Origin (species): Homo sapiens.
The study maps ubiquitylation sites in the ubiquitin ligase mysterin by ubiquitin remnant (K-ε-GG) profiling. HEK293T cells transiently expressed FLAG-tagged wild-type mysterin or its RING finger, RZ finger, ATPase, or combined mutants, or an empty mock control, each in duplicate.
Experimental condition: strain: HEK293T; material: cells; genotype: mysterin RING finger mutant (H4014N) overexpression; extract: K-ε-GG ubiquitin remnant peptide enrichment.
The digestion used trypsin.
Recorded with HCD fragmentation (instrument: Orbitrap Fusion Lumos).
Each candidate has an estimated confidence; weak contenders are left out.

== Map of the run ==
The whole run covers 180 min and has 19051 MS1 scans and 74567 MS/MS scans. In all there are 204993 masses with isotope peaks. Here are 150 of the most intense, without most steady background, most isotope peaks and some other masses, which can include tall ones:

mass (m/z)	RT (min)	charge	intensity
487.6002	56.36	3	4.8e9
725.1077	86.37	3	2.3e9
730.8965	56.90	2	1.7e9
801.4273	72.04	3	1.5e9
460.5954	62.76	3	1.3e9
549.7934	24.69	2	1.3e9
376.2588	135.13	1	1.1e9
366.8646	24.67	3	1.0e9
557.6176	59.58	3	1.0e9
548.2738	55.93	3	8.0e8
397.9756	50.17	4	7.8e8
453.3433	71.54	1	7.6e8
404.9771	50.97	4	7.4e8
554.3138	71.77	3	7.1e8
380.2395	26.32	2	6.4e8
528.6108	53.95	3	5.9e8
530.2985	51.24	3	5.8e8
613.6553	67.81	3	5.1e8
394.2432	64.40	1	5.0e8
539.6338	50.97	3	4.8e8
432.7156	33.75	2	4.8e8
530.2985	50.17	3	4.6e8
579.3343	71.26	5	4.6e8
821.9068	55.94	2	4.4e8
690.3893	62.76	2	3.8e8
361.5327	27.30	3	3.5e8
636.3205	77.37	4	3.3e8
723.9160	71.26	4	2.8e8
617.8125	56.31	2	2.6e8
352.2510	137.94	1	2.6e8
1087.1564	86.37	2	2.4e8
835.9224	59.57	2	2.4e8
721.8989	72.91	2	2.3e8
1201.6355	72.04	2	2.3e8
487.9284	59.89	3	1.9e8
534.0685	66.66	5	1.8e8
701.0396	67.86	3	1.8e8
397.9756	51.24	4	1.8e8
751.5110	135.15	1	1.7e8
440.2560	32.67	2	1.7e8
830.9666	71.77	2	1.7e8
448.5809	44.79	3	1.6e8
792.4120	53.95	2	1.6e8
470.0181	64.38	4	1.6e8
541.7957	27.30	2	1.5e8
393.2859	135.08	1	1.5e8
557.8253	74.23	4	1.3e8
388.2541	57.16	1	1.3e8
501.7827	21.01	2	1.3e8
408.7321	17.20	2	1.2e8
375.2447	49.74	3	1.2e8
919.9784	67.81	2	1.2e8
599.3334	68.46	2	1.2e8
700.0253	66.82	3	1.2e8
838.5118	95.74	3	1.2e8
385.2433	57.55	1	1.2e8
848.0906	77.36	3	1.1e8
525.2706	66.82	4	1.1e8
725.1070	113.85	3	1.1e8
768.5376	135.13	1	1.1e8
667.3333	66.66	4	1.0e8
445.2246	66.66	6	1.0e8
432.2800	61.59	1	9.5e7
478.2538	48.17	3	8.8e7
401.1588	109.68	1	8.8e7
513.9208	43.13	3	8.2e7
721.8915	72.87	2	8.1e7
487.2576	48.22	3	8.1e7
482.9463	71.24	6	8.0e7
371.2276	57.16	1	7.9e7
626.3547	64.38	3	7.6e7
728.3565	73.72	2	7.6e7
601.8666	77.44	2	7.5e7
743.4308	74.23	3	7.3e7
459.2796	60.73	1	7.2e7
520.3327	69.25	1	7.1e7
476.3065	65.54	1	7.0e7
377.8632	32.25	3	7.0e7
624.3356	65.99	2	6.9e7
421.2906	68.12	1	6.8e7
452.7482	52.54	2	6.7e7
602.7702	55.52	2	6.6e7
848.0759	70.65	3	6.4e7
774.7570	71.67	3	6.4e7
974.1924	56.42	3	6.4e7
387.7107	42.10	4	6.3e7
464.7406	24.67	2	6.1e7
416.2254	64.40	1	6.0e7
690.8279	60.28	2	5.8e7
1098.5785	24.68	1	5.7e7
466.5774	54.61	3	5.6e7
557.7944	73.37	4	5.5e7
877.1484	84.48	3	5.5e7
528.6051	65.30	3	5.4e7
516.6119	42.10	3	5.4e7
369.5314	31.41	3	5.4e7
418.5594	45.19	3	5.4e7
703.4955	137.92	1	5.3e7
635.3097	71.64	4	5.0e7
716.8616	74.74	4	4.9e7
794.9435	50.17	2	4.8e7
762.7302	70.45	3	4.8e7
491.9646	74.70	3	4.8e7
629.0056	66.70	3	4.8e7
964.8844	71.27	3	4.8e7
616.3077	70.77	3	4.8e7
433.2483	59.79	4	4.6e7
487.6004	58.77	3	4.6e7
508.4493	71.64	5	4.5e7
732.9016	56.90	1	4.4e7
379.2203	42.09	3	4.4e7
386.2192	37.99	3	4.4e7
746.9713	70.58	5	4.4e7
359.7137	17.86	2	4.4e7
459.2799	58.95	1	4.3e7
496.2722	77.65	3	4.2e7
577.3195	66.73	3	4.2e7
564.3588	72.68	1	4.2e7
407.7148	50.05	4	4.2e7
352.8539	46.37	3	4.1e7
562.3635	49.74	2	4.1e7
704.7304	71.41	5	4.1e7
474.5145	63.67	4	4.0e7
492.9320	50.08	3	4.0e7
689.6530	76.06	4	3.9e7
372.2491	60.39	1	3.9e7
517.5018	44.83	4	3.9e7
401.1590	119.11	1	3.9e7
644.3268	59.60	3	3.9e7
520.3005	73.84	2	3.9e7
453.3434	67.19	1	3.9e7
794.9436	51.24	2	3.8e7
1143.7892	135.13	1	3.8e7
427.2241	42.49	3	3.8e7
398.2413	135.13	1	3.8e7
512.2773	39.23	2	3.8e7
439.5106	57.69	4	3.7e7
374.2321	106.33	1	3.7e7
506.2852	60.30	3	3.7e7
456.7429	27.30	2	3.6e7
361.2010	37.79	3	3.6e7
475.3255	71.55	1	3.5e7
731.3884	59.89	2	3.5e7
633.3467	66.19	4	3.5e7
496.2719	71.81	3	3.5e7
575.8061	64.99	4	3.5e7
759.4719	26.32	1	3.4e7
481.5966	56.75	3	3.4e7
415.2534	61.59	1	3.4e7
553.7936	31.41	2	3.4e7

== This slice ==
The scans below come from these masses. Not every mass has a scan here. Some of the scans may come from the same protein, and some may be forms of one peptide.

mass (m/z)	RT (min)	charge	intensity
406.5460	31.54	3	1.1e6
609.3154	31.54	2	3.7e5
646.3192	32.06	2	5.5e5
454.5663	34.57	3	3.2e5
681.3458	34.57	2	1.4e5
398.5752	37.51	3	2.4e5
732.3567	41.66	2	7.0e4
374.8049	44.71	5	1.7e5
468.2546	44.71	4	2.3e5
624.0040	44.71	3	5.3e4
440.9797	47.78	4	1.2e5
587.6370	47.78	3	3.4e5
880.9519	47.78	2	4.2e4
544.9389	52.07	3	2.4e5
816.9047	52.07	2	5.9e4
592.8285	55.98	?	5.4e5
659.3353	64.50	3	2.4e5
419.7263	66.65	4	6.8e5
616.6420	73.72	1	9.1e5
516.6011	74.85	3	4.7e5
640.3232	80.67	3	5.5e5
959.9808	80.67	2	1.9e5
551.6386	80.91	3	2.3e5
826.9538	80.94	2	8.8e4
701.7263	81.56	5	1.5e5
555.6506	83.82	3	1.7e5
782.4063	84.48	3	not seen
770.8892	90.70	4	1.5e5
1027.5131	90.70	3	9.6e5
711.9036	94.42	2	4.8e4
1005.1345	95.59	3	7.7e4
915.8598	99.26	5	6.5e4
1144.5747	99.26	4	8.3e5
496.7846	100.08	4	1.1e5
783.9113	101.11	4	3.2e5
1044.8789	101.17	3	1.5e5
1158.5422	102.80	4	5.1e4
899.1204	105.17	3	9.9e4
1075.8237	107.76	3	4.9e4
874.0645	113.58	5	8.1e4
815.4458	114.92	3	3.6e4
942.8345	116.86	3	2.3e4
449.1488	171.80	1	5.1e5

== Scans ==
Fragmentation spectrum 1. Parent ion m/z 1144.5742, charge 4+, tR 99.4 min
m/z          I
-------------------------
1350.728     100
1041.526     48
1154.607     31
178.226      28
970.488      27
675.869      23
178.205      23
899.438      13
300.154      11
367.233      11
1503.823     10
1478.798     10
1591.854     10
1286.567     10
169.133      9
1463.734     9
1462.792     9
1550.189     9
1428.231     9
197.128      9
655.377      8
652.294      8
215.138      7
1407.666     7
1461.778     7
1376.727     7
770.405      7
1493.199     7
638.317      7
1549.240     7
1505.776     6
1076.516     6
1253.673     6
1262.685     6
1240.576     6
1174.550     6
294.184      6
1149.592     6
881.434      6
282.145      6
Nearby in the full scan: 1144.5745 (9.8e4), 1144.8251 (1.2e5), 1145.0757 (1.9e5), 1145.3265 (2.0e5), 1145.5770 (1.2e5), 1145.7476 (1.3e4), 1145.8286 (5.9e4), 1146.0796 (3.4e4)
Peptide: EIGINEDQFQEAC[Carbamidomethyl]TSPLAK[GG]THTSQAILQPVLAAEDFTIFK
P(correct): 0.90
From: Cilia- and flagella-associated protein 36 (CFAP36, Q96G28)
Fragment assignments: [(294.184, "y2"), (655.377, "y5"), (770.405, "y6"), (899.438, "y7"), (970.488, "y8"), (1041.526, "y9"), (1154.607, "y10"), (1253.673, "y11"), (1350.728, "y12"), (675.869, "y12²⁺"), (1478.798, "y13"), (1591.854, "y14"), (300.154, "b3"), (1174.550, "b10"), (1549.240, "b27²⁺"), (881.434, "y7-H2O"), (1461.778, "y13-NH3"), (282.145, "b3-H2O"), (638.317, "b6-H2O"), (1286.567, "b11-NH3"), (215.138, "a2"), (169.133, "int PV-CO"), (197.128, "int PV"), (1462.792, "y13-NH3 13C")]

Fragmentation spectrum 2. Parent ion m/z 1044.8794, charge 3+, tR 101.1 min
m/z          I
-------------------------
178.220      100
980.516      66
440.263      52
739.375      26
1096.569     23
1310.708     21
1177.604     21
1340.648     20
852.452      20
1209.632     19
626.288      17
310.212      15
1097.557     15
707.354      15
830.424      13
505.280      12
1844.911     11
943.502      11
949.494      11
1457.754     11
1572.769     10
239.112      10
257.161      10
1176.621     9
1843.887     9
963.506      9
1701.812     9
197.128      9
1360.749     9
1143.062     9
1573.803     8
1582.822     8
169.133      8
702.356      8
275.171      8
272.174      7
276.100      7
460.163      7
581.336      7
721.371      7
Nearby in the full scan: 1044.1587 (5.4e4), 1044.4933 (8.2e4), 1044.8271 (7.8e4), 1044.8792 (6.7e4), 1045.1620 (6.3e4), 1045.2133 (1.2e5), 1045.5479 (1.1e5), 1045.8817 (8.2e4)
Peptide: THTSQAILQPVLAAEDFTIFK[GG]AMMVQK
P(correct): 0.99
From: Cilia- and flagella-associated protein 36 (CFAP36, Q96G28)
Fragment assignments: [(275.171, "y2"), (505.280, "y4"), (707.354, "y6"), (949.494, "y7"), (1096.569, "y8"), (1209.632, "y9"), (1310.708, "y10"), (1457.754, "y11"), (1572.769, "y12"), (1701.812, "y13"), (1843.887, "y15"), (239.112, "b2"), (626.288, "b6"), (739.375, "b7"), (852.452, "b8"), (980.516, "b9"), (1176.621, "b11"), (1360.749, "b13"), (257.161, "y2-H2O"), (721.371, "b7-H2O"), (963.506, "b9-NH3"), (169.133, "int PV-CO"), (197.128, "int PV"), (310.212, "int PVL")]

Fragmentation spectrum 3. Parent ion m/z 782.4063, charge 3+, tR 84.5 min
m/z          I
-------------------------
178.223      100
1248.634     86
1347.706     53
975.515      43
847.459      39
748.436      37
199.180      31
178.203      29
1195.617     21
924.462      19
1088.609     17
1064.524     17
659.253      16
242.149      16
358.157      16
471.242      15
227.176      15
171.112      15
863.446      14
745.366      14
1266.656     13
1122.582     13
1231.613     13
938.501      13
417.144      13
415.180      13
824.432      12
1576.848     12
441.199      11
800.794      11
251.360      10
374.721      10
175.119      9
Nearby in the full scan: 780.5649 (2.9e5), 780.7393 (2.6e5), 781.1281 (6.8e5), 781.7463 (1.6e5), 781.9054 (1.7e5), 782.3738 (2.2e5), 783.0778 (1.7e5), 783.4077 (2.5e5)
Peptide: ILDELDADIVC[Carbamidomethyl]LQETK[GG]VTR
P(correct): 0.90
From: DNA-(apurinic or apyrimidinic site) endonuclease 2 (APEX2, Q9UBZ4)
Fragment assignments: [(175.119, "y1"), (847.459, "y6"), (975.515, "y7"), (1088.609, "y8"), (1248.634, "y9"), (1347.706, "y10"), (227.176, "b2"), (471.242, "b4"), (1231.613, "y9-NH3"), (199.180, "a2"), (242.149, "int LQ"), (358.157, "int LDE"), (415.180, "int LDAD")]

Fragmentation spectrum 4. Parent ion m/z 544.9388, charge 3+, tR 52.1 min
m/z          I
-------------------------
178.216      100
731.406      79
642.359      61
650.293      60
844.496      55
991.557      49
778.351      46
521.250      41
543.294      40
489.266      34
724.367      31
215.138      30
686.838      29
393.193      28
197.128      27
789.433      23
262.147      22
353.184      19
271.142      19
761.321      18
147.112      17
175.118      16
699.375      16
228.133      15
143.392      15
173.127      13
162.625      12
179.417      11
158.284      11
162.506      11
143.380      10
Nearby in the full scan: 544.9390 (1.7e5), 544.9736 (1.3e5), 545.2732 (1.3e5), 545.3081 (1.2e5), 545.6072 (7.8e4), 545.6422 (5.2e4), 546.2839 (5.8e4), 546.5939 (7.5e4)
Peptide: ELQK[GG]ELQEQMSR
P(correct): 0.99
From: eIF5-mimic protein 2 (BZW1, Q7L1Q6)
Fragment assignments: [(175.118, "y1"), (393.193, "y3"), (521.250, "y4"), (650.293, "y5"), (778.351, "y6"), (761.321, "y6-NH3"), (686.838, "y10-H2O²⁺"), (353.184, "b3-H2O"), (724.367, "b5-H2O"), (215.138, "a2")]

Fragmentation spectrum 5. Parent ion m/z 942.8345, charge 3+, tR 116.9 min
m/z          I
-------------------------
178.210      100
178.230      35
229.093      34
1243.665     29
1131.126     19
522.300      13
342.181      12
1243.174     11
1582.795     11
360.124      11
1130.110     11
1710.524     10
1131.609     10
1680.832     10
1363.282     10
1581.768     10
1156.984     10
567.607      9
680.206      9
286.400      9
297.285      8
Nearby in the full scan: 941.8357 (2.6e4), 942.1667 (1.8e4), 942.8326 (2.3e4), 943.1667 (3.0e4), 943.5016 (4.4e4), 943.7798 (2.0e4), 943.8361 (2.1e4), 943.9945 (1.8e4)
Peptide: NNIPEPVVIGIVWSSVMSTVEWNKK
P(correct): 0.60
From: eIF5-mimic protein 2 (BZW1, Q7L1Q6), if the peptide is right
Fragment assignments: [(1581.768, "y13"), (1680.832, "y14"), (1130.110, "y20²⁺"), (229.093, "b2"), (342.181, "b3")]

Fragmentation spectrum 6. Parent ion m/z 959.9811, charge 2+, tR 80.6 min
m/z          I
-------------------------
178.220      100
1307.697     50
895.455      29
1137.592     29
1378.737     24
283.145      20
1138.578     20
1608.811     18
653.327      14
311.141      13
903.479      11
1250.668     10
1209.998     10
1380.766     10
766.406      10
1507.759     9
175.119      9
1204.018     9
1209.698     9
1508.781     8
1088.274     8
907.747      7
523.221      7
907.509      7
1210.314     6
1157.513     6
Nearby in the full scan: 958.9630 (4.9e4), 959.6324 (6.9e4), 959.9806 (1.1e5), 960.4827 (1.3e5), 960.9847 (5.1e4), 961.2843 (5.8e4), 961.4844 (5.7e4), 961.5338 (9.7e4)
Peptide: YFTEAGLK[GG]ELSEYVR
P(correct): 0.99
From: eIF5-mimic protein 2 (BZW1, Q7L1Q6)
Fragment assignments: [(175.119, "y1"), (653.327, "y5"), (766.406, "y6"), (895.455, "y7"), (1137.592, "y8"), (1250.668, "y9"), (1307.697, "y10"), (1378.737, "y11"), (1507.759, "y12"), (1608.811, "y13"), (311.141, "b2"), (523.221, "b4-H2O"), (283.145, "a2")]

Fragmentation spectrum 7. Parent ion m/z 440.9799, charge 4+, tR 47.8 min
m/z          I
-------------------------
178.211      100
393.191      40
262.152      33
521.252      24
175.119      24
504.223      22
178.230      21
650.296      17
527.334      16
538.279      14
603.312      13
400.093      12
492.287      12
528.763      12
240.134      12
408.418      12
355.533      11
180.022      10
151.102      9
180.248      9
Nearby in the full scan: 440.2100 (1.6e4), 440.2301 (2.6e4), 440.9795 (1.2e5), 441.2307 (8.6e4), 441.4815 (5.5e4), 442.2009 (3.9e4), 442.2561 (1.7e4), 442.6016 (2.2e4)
Relative to scan 4, this peptide measures about 128.10 Da heavier. Shared peaks include scan 4's y1, y3, y4 and y5.
Peptide: KELQK[GG]ELQEQMSR
P(correct): 0.75
Alternative assignments: K[GG]ELQKELQEQMSR (confidence 0.20)
From: eIF5-mimic protein 2 (BZW1, Q7L1Q6)
Fragment assignments (best match): [(175.119, "y1"), (262.152, "y2"), (393.191, "y3"), (521.252, "y4"), (650.296, "y5"), (492.287, "b7²⁺"), (504.223, "y4-NH3"), (240.134, "b2-H2O")]

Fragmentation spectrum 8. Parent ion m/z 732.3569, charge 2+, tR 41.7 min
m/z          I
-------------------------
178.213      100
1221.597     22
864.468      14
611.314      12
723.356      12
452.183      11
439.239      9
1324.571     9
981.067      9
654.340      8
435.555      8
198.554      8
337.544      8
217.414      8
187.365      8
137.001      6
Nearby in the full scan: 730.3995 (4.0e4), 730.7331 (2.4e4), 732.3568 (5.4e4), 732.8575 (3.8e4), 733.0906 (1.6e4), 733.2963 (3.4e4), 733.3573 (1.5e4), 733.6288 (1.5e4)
Peptide: QNPEMFK[GG]QTAR
P(correct): 0.60
From: Ubiquitin-conjugating enzyme E2 K (UBE2K, P61086), if the peptide is right
Fragment assignments: [(864.468, "y6"), (1221.597, "y9"), (611.314, "y9²⁺"), (452.183, "b4-NH3"), (723.356, "parent-H2O²⁺")]

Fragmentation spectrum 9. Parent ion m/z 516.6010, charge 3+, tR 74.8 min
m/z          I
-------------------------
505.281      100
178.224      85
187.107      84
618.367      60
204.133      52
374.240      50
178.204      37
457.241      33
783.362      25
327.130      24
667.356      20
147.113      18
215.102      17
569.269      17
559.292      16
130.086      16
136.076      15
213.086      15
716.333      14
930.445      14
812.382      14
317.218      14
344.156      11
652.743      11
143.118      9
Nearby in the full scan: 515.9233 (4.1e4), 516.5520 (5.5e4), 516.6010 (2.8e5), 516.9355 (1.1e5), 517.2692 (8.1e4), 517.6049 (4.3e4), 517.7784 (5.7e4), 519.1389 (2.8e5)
Peptide: DVK[GG]PDNFLMGLGK
P(correct): 0.99
From: Casein kinase I isoform epsilon (CSNK1E, P49674) (or a close relative)
Fragment assignments: [(147.113, "y1"), (204.133, "y2"), (317.218, "y3"), (374.240, "y4"), (505.281, "y5"), (618.367, "y6"), (667.356, "y11²⁺"), (215.102, "b2"), (457.241, "b3"), (783.362, "b6"), (130.086, "y1-NH3"), (187.107, "a2"), (213.086, "int PD"), (327.130, "int PDN"), (569.269, "int K[GG]PDN")]

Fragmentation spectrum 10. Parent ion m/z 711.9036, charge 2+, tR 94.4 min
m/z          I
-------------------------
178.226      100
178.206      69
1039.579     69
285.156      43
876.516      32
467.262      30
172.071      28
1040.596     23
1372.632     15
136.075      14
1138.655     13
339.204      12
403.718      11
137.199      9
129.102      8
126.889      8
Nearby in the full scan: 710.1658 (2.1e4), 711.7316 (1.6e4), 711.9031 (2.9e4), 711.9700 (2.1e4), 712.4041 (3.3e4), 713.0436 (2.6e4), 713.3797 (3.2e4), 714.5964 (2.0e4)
Peptide: GNLVYIIDFGLAK
P(correct): 0.90
From: Casein kinase I isoform epsilon (CSNK1E, P49674) (or a close relative)
Fragment assignments: [(876.516, "y8"), (1039.579, "y9"), (1138.655, "y10"), (172.071, "b2"), (285.156, "b3"), (129.102, "y1-H2O"), (136.075, "imm(Y)")]

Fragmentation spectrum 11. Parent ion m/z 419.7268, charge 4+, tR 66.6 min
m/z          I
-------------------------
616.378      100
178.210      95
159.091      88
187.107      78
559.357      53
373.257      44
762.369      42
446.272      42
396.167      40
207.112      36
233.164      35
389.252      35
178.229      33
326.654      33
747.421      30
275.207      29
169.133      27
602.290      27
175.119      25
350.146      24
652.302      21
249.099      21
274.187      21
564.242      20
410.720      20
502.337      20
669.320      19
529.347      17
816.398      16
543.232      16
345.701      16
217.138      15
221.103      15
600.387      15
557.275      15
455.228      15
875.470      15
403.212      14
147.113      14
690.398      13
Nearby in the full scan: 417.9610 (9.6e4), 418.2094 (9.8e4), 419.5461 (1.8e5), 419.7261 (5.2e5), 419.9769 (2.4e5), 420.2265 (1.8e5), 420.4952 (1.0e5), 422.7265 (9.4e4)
Peptide: DVKPDNFLMGLGK[GG]K
P(correct): 0.99
From: Casein kinase I isoform epsilon (CSNK1E, P49674) (or a close relative)
Fragment assignments: [(147.113, "y1"), (389.252, "y2"), (446.272, "y3"), (559.357, "y4"), (616.378, "y5"), (747.421, "y6"), (669.320, "b6"), (816.398, "b7"), (652.302, "b6-NH3"), (326.654, "b6-NH3²⁺"), (187.107, "a2"), (455.228, "int KPDN")]

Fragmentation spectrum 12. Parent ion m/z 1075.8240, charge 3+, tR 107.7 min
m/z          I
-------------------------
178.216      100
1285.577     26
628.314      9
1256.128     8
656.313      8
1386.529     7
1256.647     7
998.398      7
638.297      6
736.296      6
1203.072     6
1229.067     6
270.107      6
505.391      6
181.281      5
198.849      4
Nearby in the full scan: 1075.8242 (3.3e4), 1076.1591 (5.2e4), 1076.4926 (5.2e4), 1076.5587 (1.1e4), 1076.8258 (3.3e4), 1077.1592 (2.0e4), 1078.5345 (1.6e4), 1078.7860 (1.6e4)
Peptide: GPDWSIPILDFVEQK[GG]C[Carbamidomethyl]EVFDDEEESK
P(correct): 0.60
From: Cilia- and flagella-associated protein 36 (CFAP36, Q96G28), if the peptide is right
Fragment assignments: [(736.296, "y6"), (998.398, "y8"), (1386.529, "y11"), (1285.577, "y20²⁺"), (270.107, "b3"), (638.297, "b6-H2O")]

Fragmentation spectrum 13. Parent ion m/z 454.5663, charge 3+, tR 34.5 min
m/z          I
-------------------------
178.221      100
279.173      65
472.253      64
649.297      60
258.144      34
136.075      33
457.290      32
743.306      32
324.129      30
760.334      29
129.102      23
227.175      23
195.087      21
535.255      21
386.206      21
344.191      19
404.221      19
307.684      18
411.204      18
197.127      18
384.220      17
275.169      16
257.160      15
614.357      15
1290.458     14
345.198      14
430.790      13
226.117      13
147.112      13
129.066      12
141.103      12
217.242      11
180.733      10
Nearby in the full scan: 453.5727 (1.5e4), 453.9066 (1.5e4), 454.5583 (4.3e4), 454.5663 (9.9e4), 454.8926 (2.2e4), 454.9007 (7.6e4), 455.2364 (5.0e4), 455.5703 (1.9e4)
Peptide: TK[GG]QIQNMEQK
P(correct): 0.99
From: Cilia- and flagella-associated protein 36 (CFAP36, Q96G28)
Fragment assignments: [(147.112, "y1"), (275.169, "y2"), (404.221, "y3"), (535.255, "y4"), (649.297, "y5"), (344.191, "b2"), (472.253, "b3"), (129.102, "y1-H2O"), (257.160, "y2-H2O"), (258.144, "y2-NH3"), (386.206, "y3-H2O"), (760.334, "y6-NH3")]

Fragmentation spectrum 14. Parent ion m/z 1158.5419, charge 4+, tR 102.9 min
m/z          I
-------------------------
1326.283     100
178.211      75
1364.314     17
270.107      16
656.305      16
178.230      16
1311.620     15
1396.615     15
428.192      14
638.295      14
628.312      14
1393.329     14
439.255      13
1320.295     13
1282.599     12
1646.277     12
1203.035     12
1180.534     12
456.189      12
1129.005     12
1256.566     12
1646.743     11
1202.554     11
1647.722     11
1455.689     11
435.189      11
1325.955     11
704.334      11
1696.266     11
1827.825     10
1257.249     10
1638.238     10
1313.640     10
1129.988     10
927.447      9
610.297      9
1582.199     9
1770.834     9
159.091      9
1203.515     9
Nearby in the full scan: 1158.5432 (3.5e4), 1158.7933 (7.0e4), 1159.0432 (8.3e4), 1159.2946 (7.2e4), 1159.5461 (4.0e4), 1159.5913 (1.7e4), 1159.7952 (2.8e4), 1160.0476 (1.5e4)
Peptide: GPDWSIPILDFVEQK[GG]C[Carbamidomethyl]EVFDDEEESKLTYTEIHQEYK
P(correct): 0.60
From: Cilia- and flagella-associated protein 36 (CFAP36, Q96G28), if the peptide is right
Fragment assignments: [(704.334, "y5"), (1311.620, "y10"), (1129.005, "y18²⁺"), (1202.554, "y19²⁺"), (1396.615, "y22²⁺"), (1325.955, "y31³⁺"), (270.107, "b3"), (456.189, "b4"), (656.305, "b6"), (638.295, "b6-H2O"), (428.192, "a4"), (628.312, "a6"), (439.255, "int PILD"), (159.091, "imm(W)")]

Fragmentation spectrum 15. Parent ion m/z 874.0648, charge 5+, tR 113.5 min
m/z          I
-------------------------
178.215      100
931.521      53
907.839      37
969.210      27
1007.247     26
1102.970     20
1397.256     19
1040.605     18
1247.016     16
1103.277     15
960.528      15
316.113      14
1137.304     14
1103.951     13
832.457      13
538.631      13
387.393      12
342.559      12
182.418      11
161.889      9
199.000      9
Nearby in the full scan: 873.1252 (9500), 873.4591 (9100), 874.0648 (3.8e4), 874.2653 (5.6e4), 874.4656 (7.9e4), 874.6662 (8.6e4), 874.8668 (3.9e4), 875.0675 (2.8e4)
Peptide: unassigned

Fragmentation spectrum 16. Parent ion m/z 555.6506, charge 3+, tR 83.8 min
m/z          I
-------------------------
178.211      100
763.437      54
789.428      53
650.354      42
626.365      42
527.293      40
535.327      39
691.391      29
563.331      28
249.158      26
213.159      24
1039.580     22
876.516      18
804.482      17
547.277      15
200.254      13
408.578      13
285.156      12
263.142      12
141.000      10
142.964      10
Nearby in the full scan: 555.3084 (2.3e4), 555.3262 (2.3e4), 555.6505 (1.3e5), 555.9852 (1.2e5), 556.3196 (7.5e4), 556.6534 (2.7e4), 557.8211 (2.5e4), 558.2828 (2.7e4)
Compared with scan 10, the neutral mass is about 242.14 Da heavier. Recurring here: that scan's y8 and y9. Shifted by that mass: scan 10's b3 to 527.293 (b4 here).
Peptide: K[GG]GNLVYIIDFGLAK
P(correct): 0.90
From: Casein kinase I isoform epsilon (CSNK1E, P49674) (or a close relative)
Fragment assignments: [(535.327, "y5"), (650.354, "y6"), (763.437, "y7"), (876.516, "y8"), (1039.580, "y9"), (527.293, "b4"), (626.365, "b5"), (789.428, "b6"), (213.159, "int LV"), (263.142, "int VY"), (285.156, "int GNL")]

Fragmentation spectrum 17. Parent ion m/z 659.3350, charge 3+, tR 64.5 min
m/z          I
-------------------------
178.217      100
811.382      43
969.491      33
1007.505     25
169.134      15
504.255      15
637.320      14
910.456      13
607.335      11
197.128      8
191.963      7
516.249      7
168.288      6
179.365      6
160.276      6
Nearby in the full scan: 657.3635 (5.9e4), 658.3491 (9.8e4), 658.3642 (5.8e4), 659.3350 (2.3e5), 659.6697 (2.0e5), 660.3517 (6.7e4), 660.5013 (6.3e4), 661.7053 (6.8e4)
Peptide: LWAHVYAGAPVSSPEYTK
P(correct): 0.90
From: Ubiquitin-conjugating enzyme E2 K (UBE2K, P61086)
Fragment assignments: [(637.320, "y5"), (811.382, "y7"), (910.456, "y8"), (1007.505, "y9"), (504.255, "y9²⁺"), (607.335, "b5"), (969.491, "b9"), (169.134, "int PV-CO"), (197.128, "int PV")]

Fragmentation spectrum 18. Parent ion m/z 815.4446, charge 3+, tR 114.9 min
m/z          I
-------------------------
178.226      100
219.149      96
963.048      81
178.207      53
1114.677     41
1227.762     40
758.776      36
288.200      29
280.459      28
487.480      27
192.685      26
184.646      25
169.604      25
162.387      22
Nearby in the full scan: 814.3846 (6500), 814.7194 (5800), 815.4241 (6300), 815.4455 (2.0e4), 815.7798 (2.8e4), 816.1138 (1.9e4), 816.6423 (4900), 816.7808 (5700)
Peptide: FVGTDPASDEVVLMK[GG]ILQVLR
P(correct): 0.60
From: Golgi-specific brefeldin A-resistance guanine nucleotide exchange factor 1 (GBF1, Q92538), if the peptide is right
Fragment assignments: [(288.200, "y2"), (1114.677, "y8"), (1227.762, "y9"), (963.048, "y16²⁺"), (219.149, "a2")]

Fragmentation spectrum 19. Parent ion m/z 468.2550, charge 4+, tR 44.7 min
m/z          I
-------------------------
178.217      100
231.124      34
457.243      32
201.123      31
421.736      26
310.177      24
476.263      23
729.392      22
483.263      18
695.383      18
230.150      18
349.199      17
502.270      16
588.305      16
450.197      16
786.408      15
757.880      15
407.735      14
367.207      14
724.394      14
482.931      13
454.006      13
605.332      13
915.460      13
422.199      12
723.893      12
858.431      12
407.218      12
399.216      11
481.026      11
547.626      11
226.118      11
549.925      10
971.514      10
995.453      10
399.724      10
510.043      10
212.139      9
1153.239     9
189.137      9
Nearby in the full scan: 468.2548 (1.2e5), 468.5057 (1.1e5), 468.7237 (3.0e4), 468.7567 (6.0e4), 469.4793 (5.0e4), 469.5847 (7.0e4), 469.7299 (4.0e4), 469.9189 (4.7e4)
Peptide: TKHPQLHIESK[GG]FYK
P(correct): 0.99
From: Casein kinase I isoform epsilon (CSNK1E, P49674)
Fragment assignments: [(310.177, "y2"), (457.243, "y3"), (786.408, "y5"), (915.460, "y6"), (547.626, "y12³⁺"), (230.150, "b2"), (367.207, "b3"), (421.736, "b7²⁺"), (212.139, "b2-H2O"), (349.199, "b3-H2O"), (476.263, "int HPQL")]

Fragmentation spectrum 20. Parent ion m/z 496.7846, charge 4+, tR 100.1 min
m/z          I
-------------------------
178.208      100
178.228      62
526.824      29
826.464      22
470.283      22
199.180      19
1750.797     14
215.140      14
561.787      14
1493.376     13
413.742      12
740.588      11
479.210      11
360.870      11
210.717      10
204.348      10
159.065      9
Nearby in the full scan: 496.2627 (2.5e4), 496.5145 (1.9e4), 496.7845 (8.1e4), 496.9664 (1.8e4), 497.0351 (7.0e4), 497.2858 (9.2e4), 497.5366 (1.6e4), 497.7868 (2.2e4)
Peptide: NSSLAGAAFLLLC[Carbamidomethyl]LLHKR
P(correct): 0.60
From: ATP-binding cassette sub-family D member 3 (ABCD3, P28288), if the peptide is right
Fragment assignments: [(826.464, "y6"), (413.742, "y6²⁺"), (470.283, "y7²⁺"), (526.824, "y8²⁺")]

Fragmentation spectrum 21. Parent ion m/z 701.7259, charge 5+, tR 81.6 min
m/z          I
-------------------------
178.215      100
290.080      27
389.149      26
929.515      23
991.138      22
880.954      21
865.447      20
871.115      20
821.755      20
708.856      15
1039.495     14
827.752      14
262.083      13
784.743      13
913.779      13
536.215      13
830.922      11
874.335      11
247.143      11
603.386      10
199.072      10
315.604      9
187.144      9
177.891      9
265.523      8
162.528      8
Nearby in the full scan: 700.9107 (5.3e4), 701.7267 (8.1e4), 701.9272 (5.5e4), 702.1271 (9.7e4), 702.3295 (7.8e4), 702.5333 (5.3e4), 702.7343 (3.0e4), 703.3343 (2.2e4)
Peptide: C[Carbamidomethyl]EVFDDEEESKLTYTEIHQEYK[GG]ELVEK
P(correct): 0.75
Alternative assignments: C[Carbamidomethyl]EVFDDEEESK[GG]LTYTEIHQEYKELVEK (confidence 0.10)
From: Cilia- and flagella-associated protein 36 (CFAP36, Q96G28)
Fragment assignments (best match): [(708.856, "y10²⁺"), (784.743, "y18³⁺"), (827.752, "y19³⁺"), (913.779, "y21³⁺"), (1039.495, "y24³⁺"), (290.080, "b2"), (389.149, "b3"), (536.215, "b4"), (262.083, "a2")]

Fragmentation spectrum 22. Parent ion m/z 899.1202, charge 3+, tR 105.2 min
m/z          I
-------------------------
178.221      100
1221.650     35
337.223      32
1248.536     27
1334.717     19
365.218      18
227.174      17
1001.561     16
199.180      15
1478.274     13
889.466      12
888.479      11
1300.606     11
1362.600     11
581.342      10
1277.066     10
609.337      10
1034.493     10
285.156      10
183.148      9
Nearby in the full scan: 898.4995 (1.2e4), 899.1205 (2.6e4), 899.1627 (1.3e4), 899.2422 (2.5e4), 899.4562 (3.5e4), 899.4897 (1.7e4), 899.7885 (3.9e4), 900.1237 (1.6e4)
Peptide: VGQTAFDVADEDILGYLEELQK[GG]K
P(correct): 0.90
From: Protein phosphatase 1 regulatory subunit 12A (PPP1R12A, O14974)
Fragment assignments: [(888.479, "y6"), (1001.561, "y7"), (1221.650, "y9"), (285.156, "b3"), (1248.536, "b12")]

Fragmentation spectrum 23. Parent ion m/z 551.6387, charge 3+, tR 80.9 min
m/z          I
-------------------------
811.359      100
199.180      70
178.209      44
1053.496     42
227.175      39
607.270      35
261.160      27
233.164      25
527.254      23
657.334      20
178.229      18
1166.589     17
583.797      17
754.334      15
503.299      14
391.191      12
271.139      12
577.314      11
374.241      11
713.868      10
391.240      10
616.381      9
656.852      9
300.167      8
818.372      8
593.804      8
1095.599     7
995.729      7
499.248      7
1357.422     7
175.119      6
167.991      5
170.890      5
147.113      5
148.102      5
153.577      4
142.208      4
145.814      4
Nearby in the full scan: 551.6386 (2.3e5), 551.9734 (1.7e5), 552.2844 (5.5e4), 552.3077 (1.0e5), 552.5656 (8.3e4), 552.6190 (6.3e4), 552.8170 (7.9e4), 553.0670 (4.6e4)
Peptide: LLLFLK[GG]GFSESER
P(correct): 0.99
From: eIF5-mimic protein 2 (BZW1, Q7L1Q6)
Fragment assignments: [(175.119, "y1"), (391.191, "y3"), (607.270, "y5"), (754.334, "y6"), (811.359, "y7"), (1053.496, "y8"), (527.254, "y8²⁺"), (1166.589, "y9"), (583.797, "y9²⁺"), (657.334, "y10²⁺"), (713.868, "y11²⁺"), (227.175, "b2"), (199.180, "a2"), (233.164, "int LF-CO"), (261.160, "int LF"), (300.167, "int K[GG]G"), (503.299, "int FLK[GG]"), (616.381, "int LFLK[GG]")]

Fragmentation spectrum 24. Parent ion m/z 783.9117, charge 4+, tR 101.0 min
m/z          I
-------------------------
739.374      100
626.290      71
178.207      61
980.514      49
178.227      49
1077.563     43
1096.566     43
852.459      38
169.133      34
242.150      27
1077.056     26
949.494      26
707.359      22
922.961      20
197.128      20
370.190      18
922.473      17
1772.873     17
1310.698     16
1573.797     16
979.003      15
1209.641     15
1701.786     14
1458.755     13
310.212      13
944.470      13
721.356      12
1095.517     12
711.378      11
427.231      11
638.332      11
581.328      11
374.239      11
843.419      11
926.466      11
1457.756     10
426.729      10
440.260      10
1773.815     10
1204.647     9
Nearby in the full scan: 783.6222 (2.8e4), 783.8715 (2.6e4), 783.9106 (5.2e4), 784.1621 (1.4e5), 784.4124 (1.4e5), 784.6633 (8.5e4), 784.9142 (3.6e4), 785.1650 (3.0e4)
Same neutral mass as scan 2, at another charge and at about the same time. The peaks in common include that scan's b8, b9, y6, y7, y8, y9, y10 and y11.
Peptide: THTSQAILQPVLAAEDFTIFK[GG]AMMVQK
P(correct): 0.99
From: Cilia- and flagella-associated protein 36 (CFAP36, Q96G28)
Fragment assignments: [(374.239, "y3"), (707.359, "y6"), (949.494, "y7"), (1096.566, "y8"), (1209.641, "y9"), (1310.698, "y10"), (1457.756, "y11"), (1772.873, "y14"), (979.003, "y16²⁺"), (1077.056, "y18²⁺"), (626.290, "b6"), (739.374, "b7"), (370.190, "b7²⁺"), (852.459, "b8"), (426.729, "b8²⁺"), (980.514, "b9"), (1077.563, "b10"), (721.356, "b7-H2O"), (1204.647, "b21-H2O²⁺"), (711.378, "a7"), (169.133, "int PV-CO"), (197.128, "int PV"), (242.150, "int LQ"), (310.212, "int PVL"), (581.328, "int PVLAAE"), (427.231, "b8²⁺ 13C"), (1458.755, "y11 13C")]

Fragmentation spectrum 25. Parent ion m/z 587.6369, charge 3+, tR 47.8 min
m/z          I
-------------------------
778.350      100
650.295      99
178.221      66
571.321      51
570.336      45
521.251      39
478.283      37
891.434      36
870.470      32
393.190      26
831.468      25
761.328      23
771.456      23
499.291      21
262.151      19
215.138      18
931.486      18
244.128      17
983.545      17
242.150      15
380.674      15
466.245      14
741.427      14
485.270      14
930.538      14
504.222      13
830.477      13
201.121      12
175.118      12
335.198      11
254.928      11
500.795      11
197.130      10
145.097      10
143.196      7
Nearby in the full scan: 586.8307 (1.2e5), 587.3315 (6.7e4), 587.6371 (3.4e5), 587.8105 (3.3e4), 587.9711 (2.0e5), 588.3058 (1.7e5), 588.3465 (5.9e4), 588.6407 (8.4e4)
Compared with scan 4, the neutral mass is about 128.09 Da heavier. The peaks in common include scan 4's y1, y3, y4, y5 and y6.
Peptide: KELQK[GG]ELQEQMSR
P(correct): 0.85
Alternative assignments: K[GG]ELQKELQEQMSR (confidence 0.15)
From: eIF5-mimic protein 2 (BZW1, Q7L1Q6)
Fragment assignments (best match): [(175.118, "y1"), (262.151, "y2"), (393.190, "y3"), (521.251, "y4"), (650.295, "y5"), (778.350, "y6"), (891.434, "y7"), (499.291, "b4"), (741.427, "b5"), (870.470, "b6"), (983.545, "b7"), (504.222, "y4-NH3"), (761.328, "y6-NH3"), (380.674, "y6-H2O²⁺"), (242.150, "int LQ"), (485.270, "int K[GG]EL")]

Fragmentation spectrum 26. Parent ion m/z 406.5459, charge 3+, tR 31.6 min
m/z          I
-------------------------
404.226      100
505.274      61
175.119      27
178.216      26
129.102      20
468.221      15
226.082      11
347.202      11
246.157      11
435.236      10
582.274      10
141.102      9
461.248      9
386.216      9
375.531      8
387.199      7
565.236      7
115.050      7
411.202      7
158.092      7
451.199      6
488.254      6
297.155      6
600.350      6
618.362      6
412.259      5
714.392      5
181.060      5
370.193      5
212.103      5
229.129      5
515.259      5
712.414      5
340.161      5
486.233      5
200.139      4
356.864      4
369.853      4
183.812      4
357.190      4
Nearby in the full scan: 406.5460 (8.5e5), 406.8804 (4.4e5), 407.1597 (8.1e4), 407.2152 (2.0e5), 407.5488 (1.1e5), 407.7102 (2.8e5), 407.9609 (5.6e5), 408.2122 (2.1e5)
Peptide: ENK[GG]NLTGTAR
P(correct): 0.99
From: Casein kinase I isoform epsilon (CSNK1E, P49674) (or a close relative)
Fragment assignments: [(175.119, "y1"), (246.157, "y2"), (347.202, "y3"), (404.226, "y4"), (505.274, "y5"), (618.362, "y6"), (486.233, "b3"), (158.092, "y1-NH3"), (229.129, "y2-NH3"), (386.216, "y4-H2O"), (387.199, "y4-NH3"), (488.254, "y5-NH3"), (600.350, "y6-H2O"), (714.392, "y7-H2O"), (226.082, "b2-H2O"), (468.221, "b3-H2O"), (582.274, "b4-H2O"), (357.190, "int NK[GG]")]

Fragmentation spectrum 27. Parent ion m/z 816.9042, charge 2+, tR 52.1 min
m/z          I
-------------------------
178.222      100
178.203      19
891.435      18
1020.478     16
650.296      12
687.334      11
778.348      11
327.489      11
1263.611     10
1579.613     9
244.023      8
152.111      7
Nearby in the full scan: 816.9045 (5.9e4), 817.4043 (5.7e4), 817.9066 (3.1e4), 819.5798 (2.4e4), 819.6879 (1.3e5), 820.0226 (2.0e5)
Against scan 25, this peptide measures about 128.10 Da lighter. Recurring here: that scan's y5, y6 and y7.
Peptide: ELQK[GG]ELQEQMSR
P(correct): 0.90
From: eIF5-mimic protein 2 (BZW1, Q7L1Q6)
Fragment assignments: [(650.296, "y5"), (778.348, "y6"), (891.435, "y7"), (1020.478, "y8"), (687.334, "y10-NH3²⁺")]

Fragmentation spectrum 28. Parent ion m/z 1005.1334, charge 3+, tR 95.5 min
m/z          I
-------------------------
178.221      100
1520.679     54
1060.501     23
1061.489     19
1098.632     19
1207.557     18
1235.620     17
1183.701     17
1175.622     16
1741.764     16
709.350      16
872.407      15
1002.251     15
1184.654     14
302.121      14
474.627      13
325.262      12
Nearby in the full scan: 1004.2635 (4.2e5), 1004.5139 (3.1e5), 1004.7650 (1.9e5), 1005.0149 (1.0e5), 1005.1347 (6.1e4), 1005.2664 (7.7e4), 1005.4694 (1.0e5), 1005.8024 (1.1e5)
Peptide: MSTPIEVLC[Carbamidomethyl]K[GG]GYPSEFSTYLNFC[Carbamidomethyl]R
P(correct): 0.60
From: Casein kinase I isoform epsilon (CSNK1E, P49674), if the peptide is right
Fragment assignments: [(709.350, "y5"), (872.407, "y6"), (1060.501, "y8"), (1207.557, "y9"), (1520.679, "y12"), (302.121, "b3-H2O")]

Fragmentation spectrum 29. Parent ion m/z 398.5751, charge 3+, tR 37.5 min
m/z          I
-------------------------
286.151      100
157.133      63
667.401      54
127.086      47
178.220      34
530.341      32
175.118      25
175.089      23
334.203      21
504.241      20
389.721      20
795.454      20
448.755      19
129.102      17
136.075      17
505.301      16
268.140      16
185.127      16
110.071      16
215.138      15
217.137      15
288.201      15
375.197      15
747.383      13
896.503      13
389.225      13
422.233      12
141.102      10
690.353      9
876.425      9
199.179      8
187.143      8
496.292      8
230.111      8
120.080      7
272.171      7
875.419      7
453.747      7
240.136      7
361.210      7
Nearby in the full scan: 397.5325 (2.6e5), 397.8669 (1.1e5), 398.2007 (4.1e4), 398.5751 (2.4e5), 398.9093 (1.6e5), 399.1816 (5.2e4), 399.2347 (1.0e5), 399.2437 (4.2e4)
Peptide: ALLTQHK[GG]IR
P(correct): 0.99
From: DNA-(apurinic or apyrimidinic site) endonuclease 2 (APEX2, Q9UBZ4)
Fragment assignments: [(175.118, "y1"), (288.201, "y2"), (530.341, "y3"), (667.401, "y4"), (334.203, "y4²⁺"), (795.454, "y5"), (896.503, "y6"), (448.755, "y6²⁺"), (505.301, "y7²⁺"), (185.127, "b2"), (389.721, "y5-NH3²⁺"), (496.292, "y7-H2O²⁺"), (157.133, "a2"), (187.143, "int LT-CO"), (215.138, "int LT"), (230.111, "int TQ"), (110.071, "imm(H)")]

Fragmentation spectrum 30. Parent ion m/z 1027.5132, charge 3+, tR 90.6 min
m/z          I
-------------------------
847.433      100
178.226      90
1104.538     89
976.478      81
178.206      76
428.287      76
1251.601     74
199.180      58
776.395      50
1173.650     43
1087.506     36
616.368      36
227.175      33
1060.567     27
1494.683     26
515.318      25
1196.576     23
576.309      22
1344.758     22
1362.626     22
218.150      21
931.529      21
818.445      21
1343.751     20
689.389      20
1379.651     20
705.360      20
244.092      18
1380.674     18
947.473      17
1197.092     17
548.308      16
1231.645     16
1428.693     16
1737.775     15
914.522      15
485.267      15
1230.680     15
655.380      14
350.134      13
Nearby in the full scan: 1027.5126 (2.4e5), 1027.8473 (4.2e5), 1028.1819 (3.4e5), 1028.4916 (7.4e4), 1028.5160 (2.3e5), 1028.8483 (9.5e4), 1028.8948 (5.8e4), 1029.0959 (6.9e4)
Peptide: LLEGYLK[GG]EIGINEDQFQEAC[Carbamidomethyl]TSPLAK
P(correct): 0.99
From: Cilia- and flagella-associated protein 36 (CFAP36, Q96G28)
Fragment assignments: [(218.150, "y2"), (428.287, "y4"), (515.318, "y5"), (616.368, "y6"), (776.395, "y7"), (847.433, "y8"), (976.478, "y9"), (1104.538, "y10"), (1251.601, "y11"), (1379.651, "y12"), (1494.683, "y13"), (1737.775, "y15"), (1196.576, "y20²⁺"), (227.175, "b2"), (576.309, "b5"), (689.389, "b6"), (931.529, "b7"), (1060.567, "b8"), (1173.650, "b9"), (1230.680, "b10"), (1343.751, "b11"), (1087.506, "y10-NH3"), (1362.626, "y12-NH3"), (199.180, "a2"), (548.308, "a5"), (244.092, "int NE"), (350.134, "int EGY"), (1344.758, "b11 13C")]

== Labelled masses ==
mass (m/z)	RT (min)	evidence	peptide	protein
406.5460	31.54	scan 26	ENK[GG]NLTGTAR	CSNK1E (or a close relative)
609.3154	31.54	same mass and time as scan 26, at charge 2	ENK[GG]NLTGTAR	CSNK1E (or a close relative)
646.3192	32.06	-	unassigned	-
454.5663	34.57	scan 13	TK[GG]QIQNMEQK	CFAP36
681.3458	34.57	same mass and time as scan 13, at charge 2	TK[GG]QIQNMEQK	CFAP36
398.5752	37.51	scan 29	ALLTQHK[GG]IR	APEX2
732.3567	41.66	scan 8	QNPEMFK[GG]QTAR (uncertain)	UBE2K, if the peptide is right
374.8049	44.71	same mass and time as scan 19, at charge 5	TKHPQLHIESK[GG]FYK	CSNK1E
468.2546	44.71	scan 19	TKHPQLHIESK[GG]FYK	CSNK1E
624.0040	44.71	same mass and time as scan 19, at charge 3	TKHPQLHIESK[GG]FYK	CSNK1E
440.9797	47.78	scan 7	KELQK[GG]ELQEQMSR (site uncertain)	BZW1
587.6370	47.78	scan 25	KELQK[GG]ELQEQMSR (site uncertain)	BZW1
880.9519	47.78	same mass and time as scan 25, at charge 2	KELQK[GG]ELQEQMSR (site uncertain)	BZW1
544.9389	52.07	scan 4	ELQK[GG]ELQEQMSR	BZW1
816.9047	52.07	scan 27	ELQK[GG]ELQEQMSR	BZW1
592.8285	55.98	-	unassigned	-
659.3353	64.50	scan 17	LWAHVYAGAPVSSPEYTK	UBE2K
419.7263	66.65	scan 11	DVKPDNFLMGLGK[GG]K	CSNK1E (or a close relative)
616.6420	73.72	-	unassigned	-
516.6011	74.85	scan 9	DVK[GG]PDNFLMGLGK	CSNK1E (or a close relative)
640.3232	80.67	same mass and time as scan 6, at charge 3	YFTEAGLK[GG]ELSEYVR	BZW1
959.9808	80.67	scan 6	YFTEAGLK[GG]ELSEYVR	BZW1
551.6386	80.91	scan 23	LLLFLK[GG]GFSESER	BZW1
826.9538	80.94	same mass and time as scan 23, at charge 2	LLLFLK[GG]GFSESER	BZW1
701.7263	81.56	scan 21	C[Carbamidomethyl]EVFDDEEESKLTYTEIHQEYK[GG]ELVEK (site uncertain)	CFAP36
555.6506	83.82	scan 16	K[GG]GNLVYIIDFGLAK	CSNK1E (or a close relative)
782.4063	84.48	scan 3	ILDELDADIVC[Carbamidomethyl]LQETK[GG]VTR	APEX2
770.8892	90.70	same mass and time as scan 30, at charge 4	LLEGYLK[GG]EIGINEDQFQEAC[Carbamidomethyl]TSPLAK	CFAP36
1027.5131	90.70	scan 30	LLEGYLK[GG]EIGINEDQFQEAC[Carbamidomethyl]TSPLAK	CFAP36
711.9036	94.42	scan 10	GNLVYIIDFGLAK	CSNK1E (or a close relative)
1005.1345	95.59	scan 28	MSTPIEVLC[Carbamidomethyl]K[GG]GYPSEFSTYLNFC[Carbamidomethyl]R (uncertain)	CSNK1E, if the peptide is right
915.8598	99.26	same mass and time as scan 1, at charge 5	EIGINEDQFQEAC[Carbamidomethyl]TSPLAK[GG]THTSQAILQPVLAAEDFTIFK	CFAP36
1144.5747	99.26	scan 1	EIGINEDQFQEAC[Carbamidomethyl]TSPLAK[GG]THTSQAILQPVLAAEDFTIFK	CFAP36
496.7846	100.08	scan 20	NSSLAGAAFLLLC[Carbamidomethyl]LLHKR (uncertain)	ABCD3, if the peptide is right
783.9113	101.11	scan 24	THTSQAILQPVLAAEDFTIFK[GG]AMMVQK	CFAP36
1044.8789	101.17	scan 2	THTSQAILQPVLAAEDFTIFK[GG]AMMVQK	CFAP36
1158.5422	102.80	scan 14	GPDWSIPILDFVEQK[GG]C[Carbamidomethyl]EVFDDEEESKLTYTEIHQEYK (uncertain)	CFAP36, if the peptide is right
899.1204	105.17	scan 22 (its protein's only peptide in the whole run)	VGQTAFDVADEDILGYLEELQK[GG]K	PPP1R12A (rests on one peptide)
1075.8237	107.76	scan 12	GPDWSIPILDFVEQK[GG]C[Carbamidomethyl]EVFDDEEESK (uncertain)	CFAP36, if the peptide is right
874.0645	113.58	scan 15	unassigned	-
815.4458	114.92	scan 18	FVGTDPASDEVVLMK[GG]ILQVLR (uncertain)	GBF1, if the peptide is right
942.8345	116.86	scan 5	NNIPEPVVIGIVWSSVMSTVEWNKK (uncertain)	BZW1, if the peptide is right
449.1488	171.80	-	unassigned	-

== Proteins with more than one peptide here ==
- Scans 1, 2, 13, 21, 24 and 30: 5 peptides of Cilia- and flagella-associated protein 36 (CFAP36, Q96G28). These scans cover residues 37-116 and 292-301 of its 342 residues. Scans 12 and 14 may belong here too.
- Scans 3 and 29: 2 peptides of DNA-(apurinic or apyrimidinic site) endonuclease 2 (APEX2, Q9UBZ4). These scans cover residues 35-53 and 133-141 of its 518 residues.
- Scans 4, 6, 7, 23, 25 and 27: 4 peptides of eIF5-mimic protein 2 (BZW1, Q7L1Q6). These scans cover residues 135-147, 232-246 and 255-267 of its 419 residues. Scan 5 may belong here too.
- Scans 9, 10, 11, 16, 19 and 26: 6 peptides of Casein kinase I isoform epsilon (CSNK1E, P49674). These scans cover residues 44-57, 128-154 and 169-178 of its 416 residues. 5 of the peptides could also come from a close relative. Scan 28 may belong here too.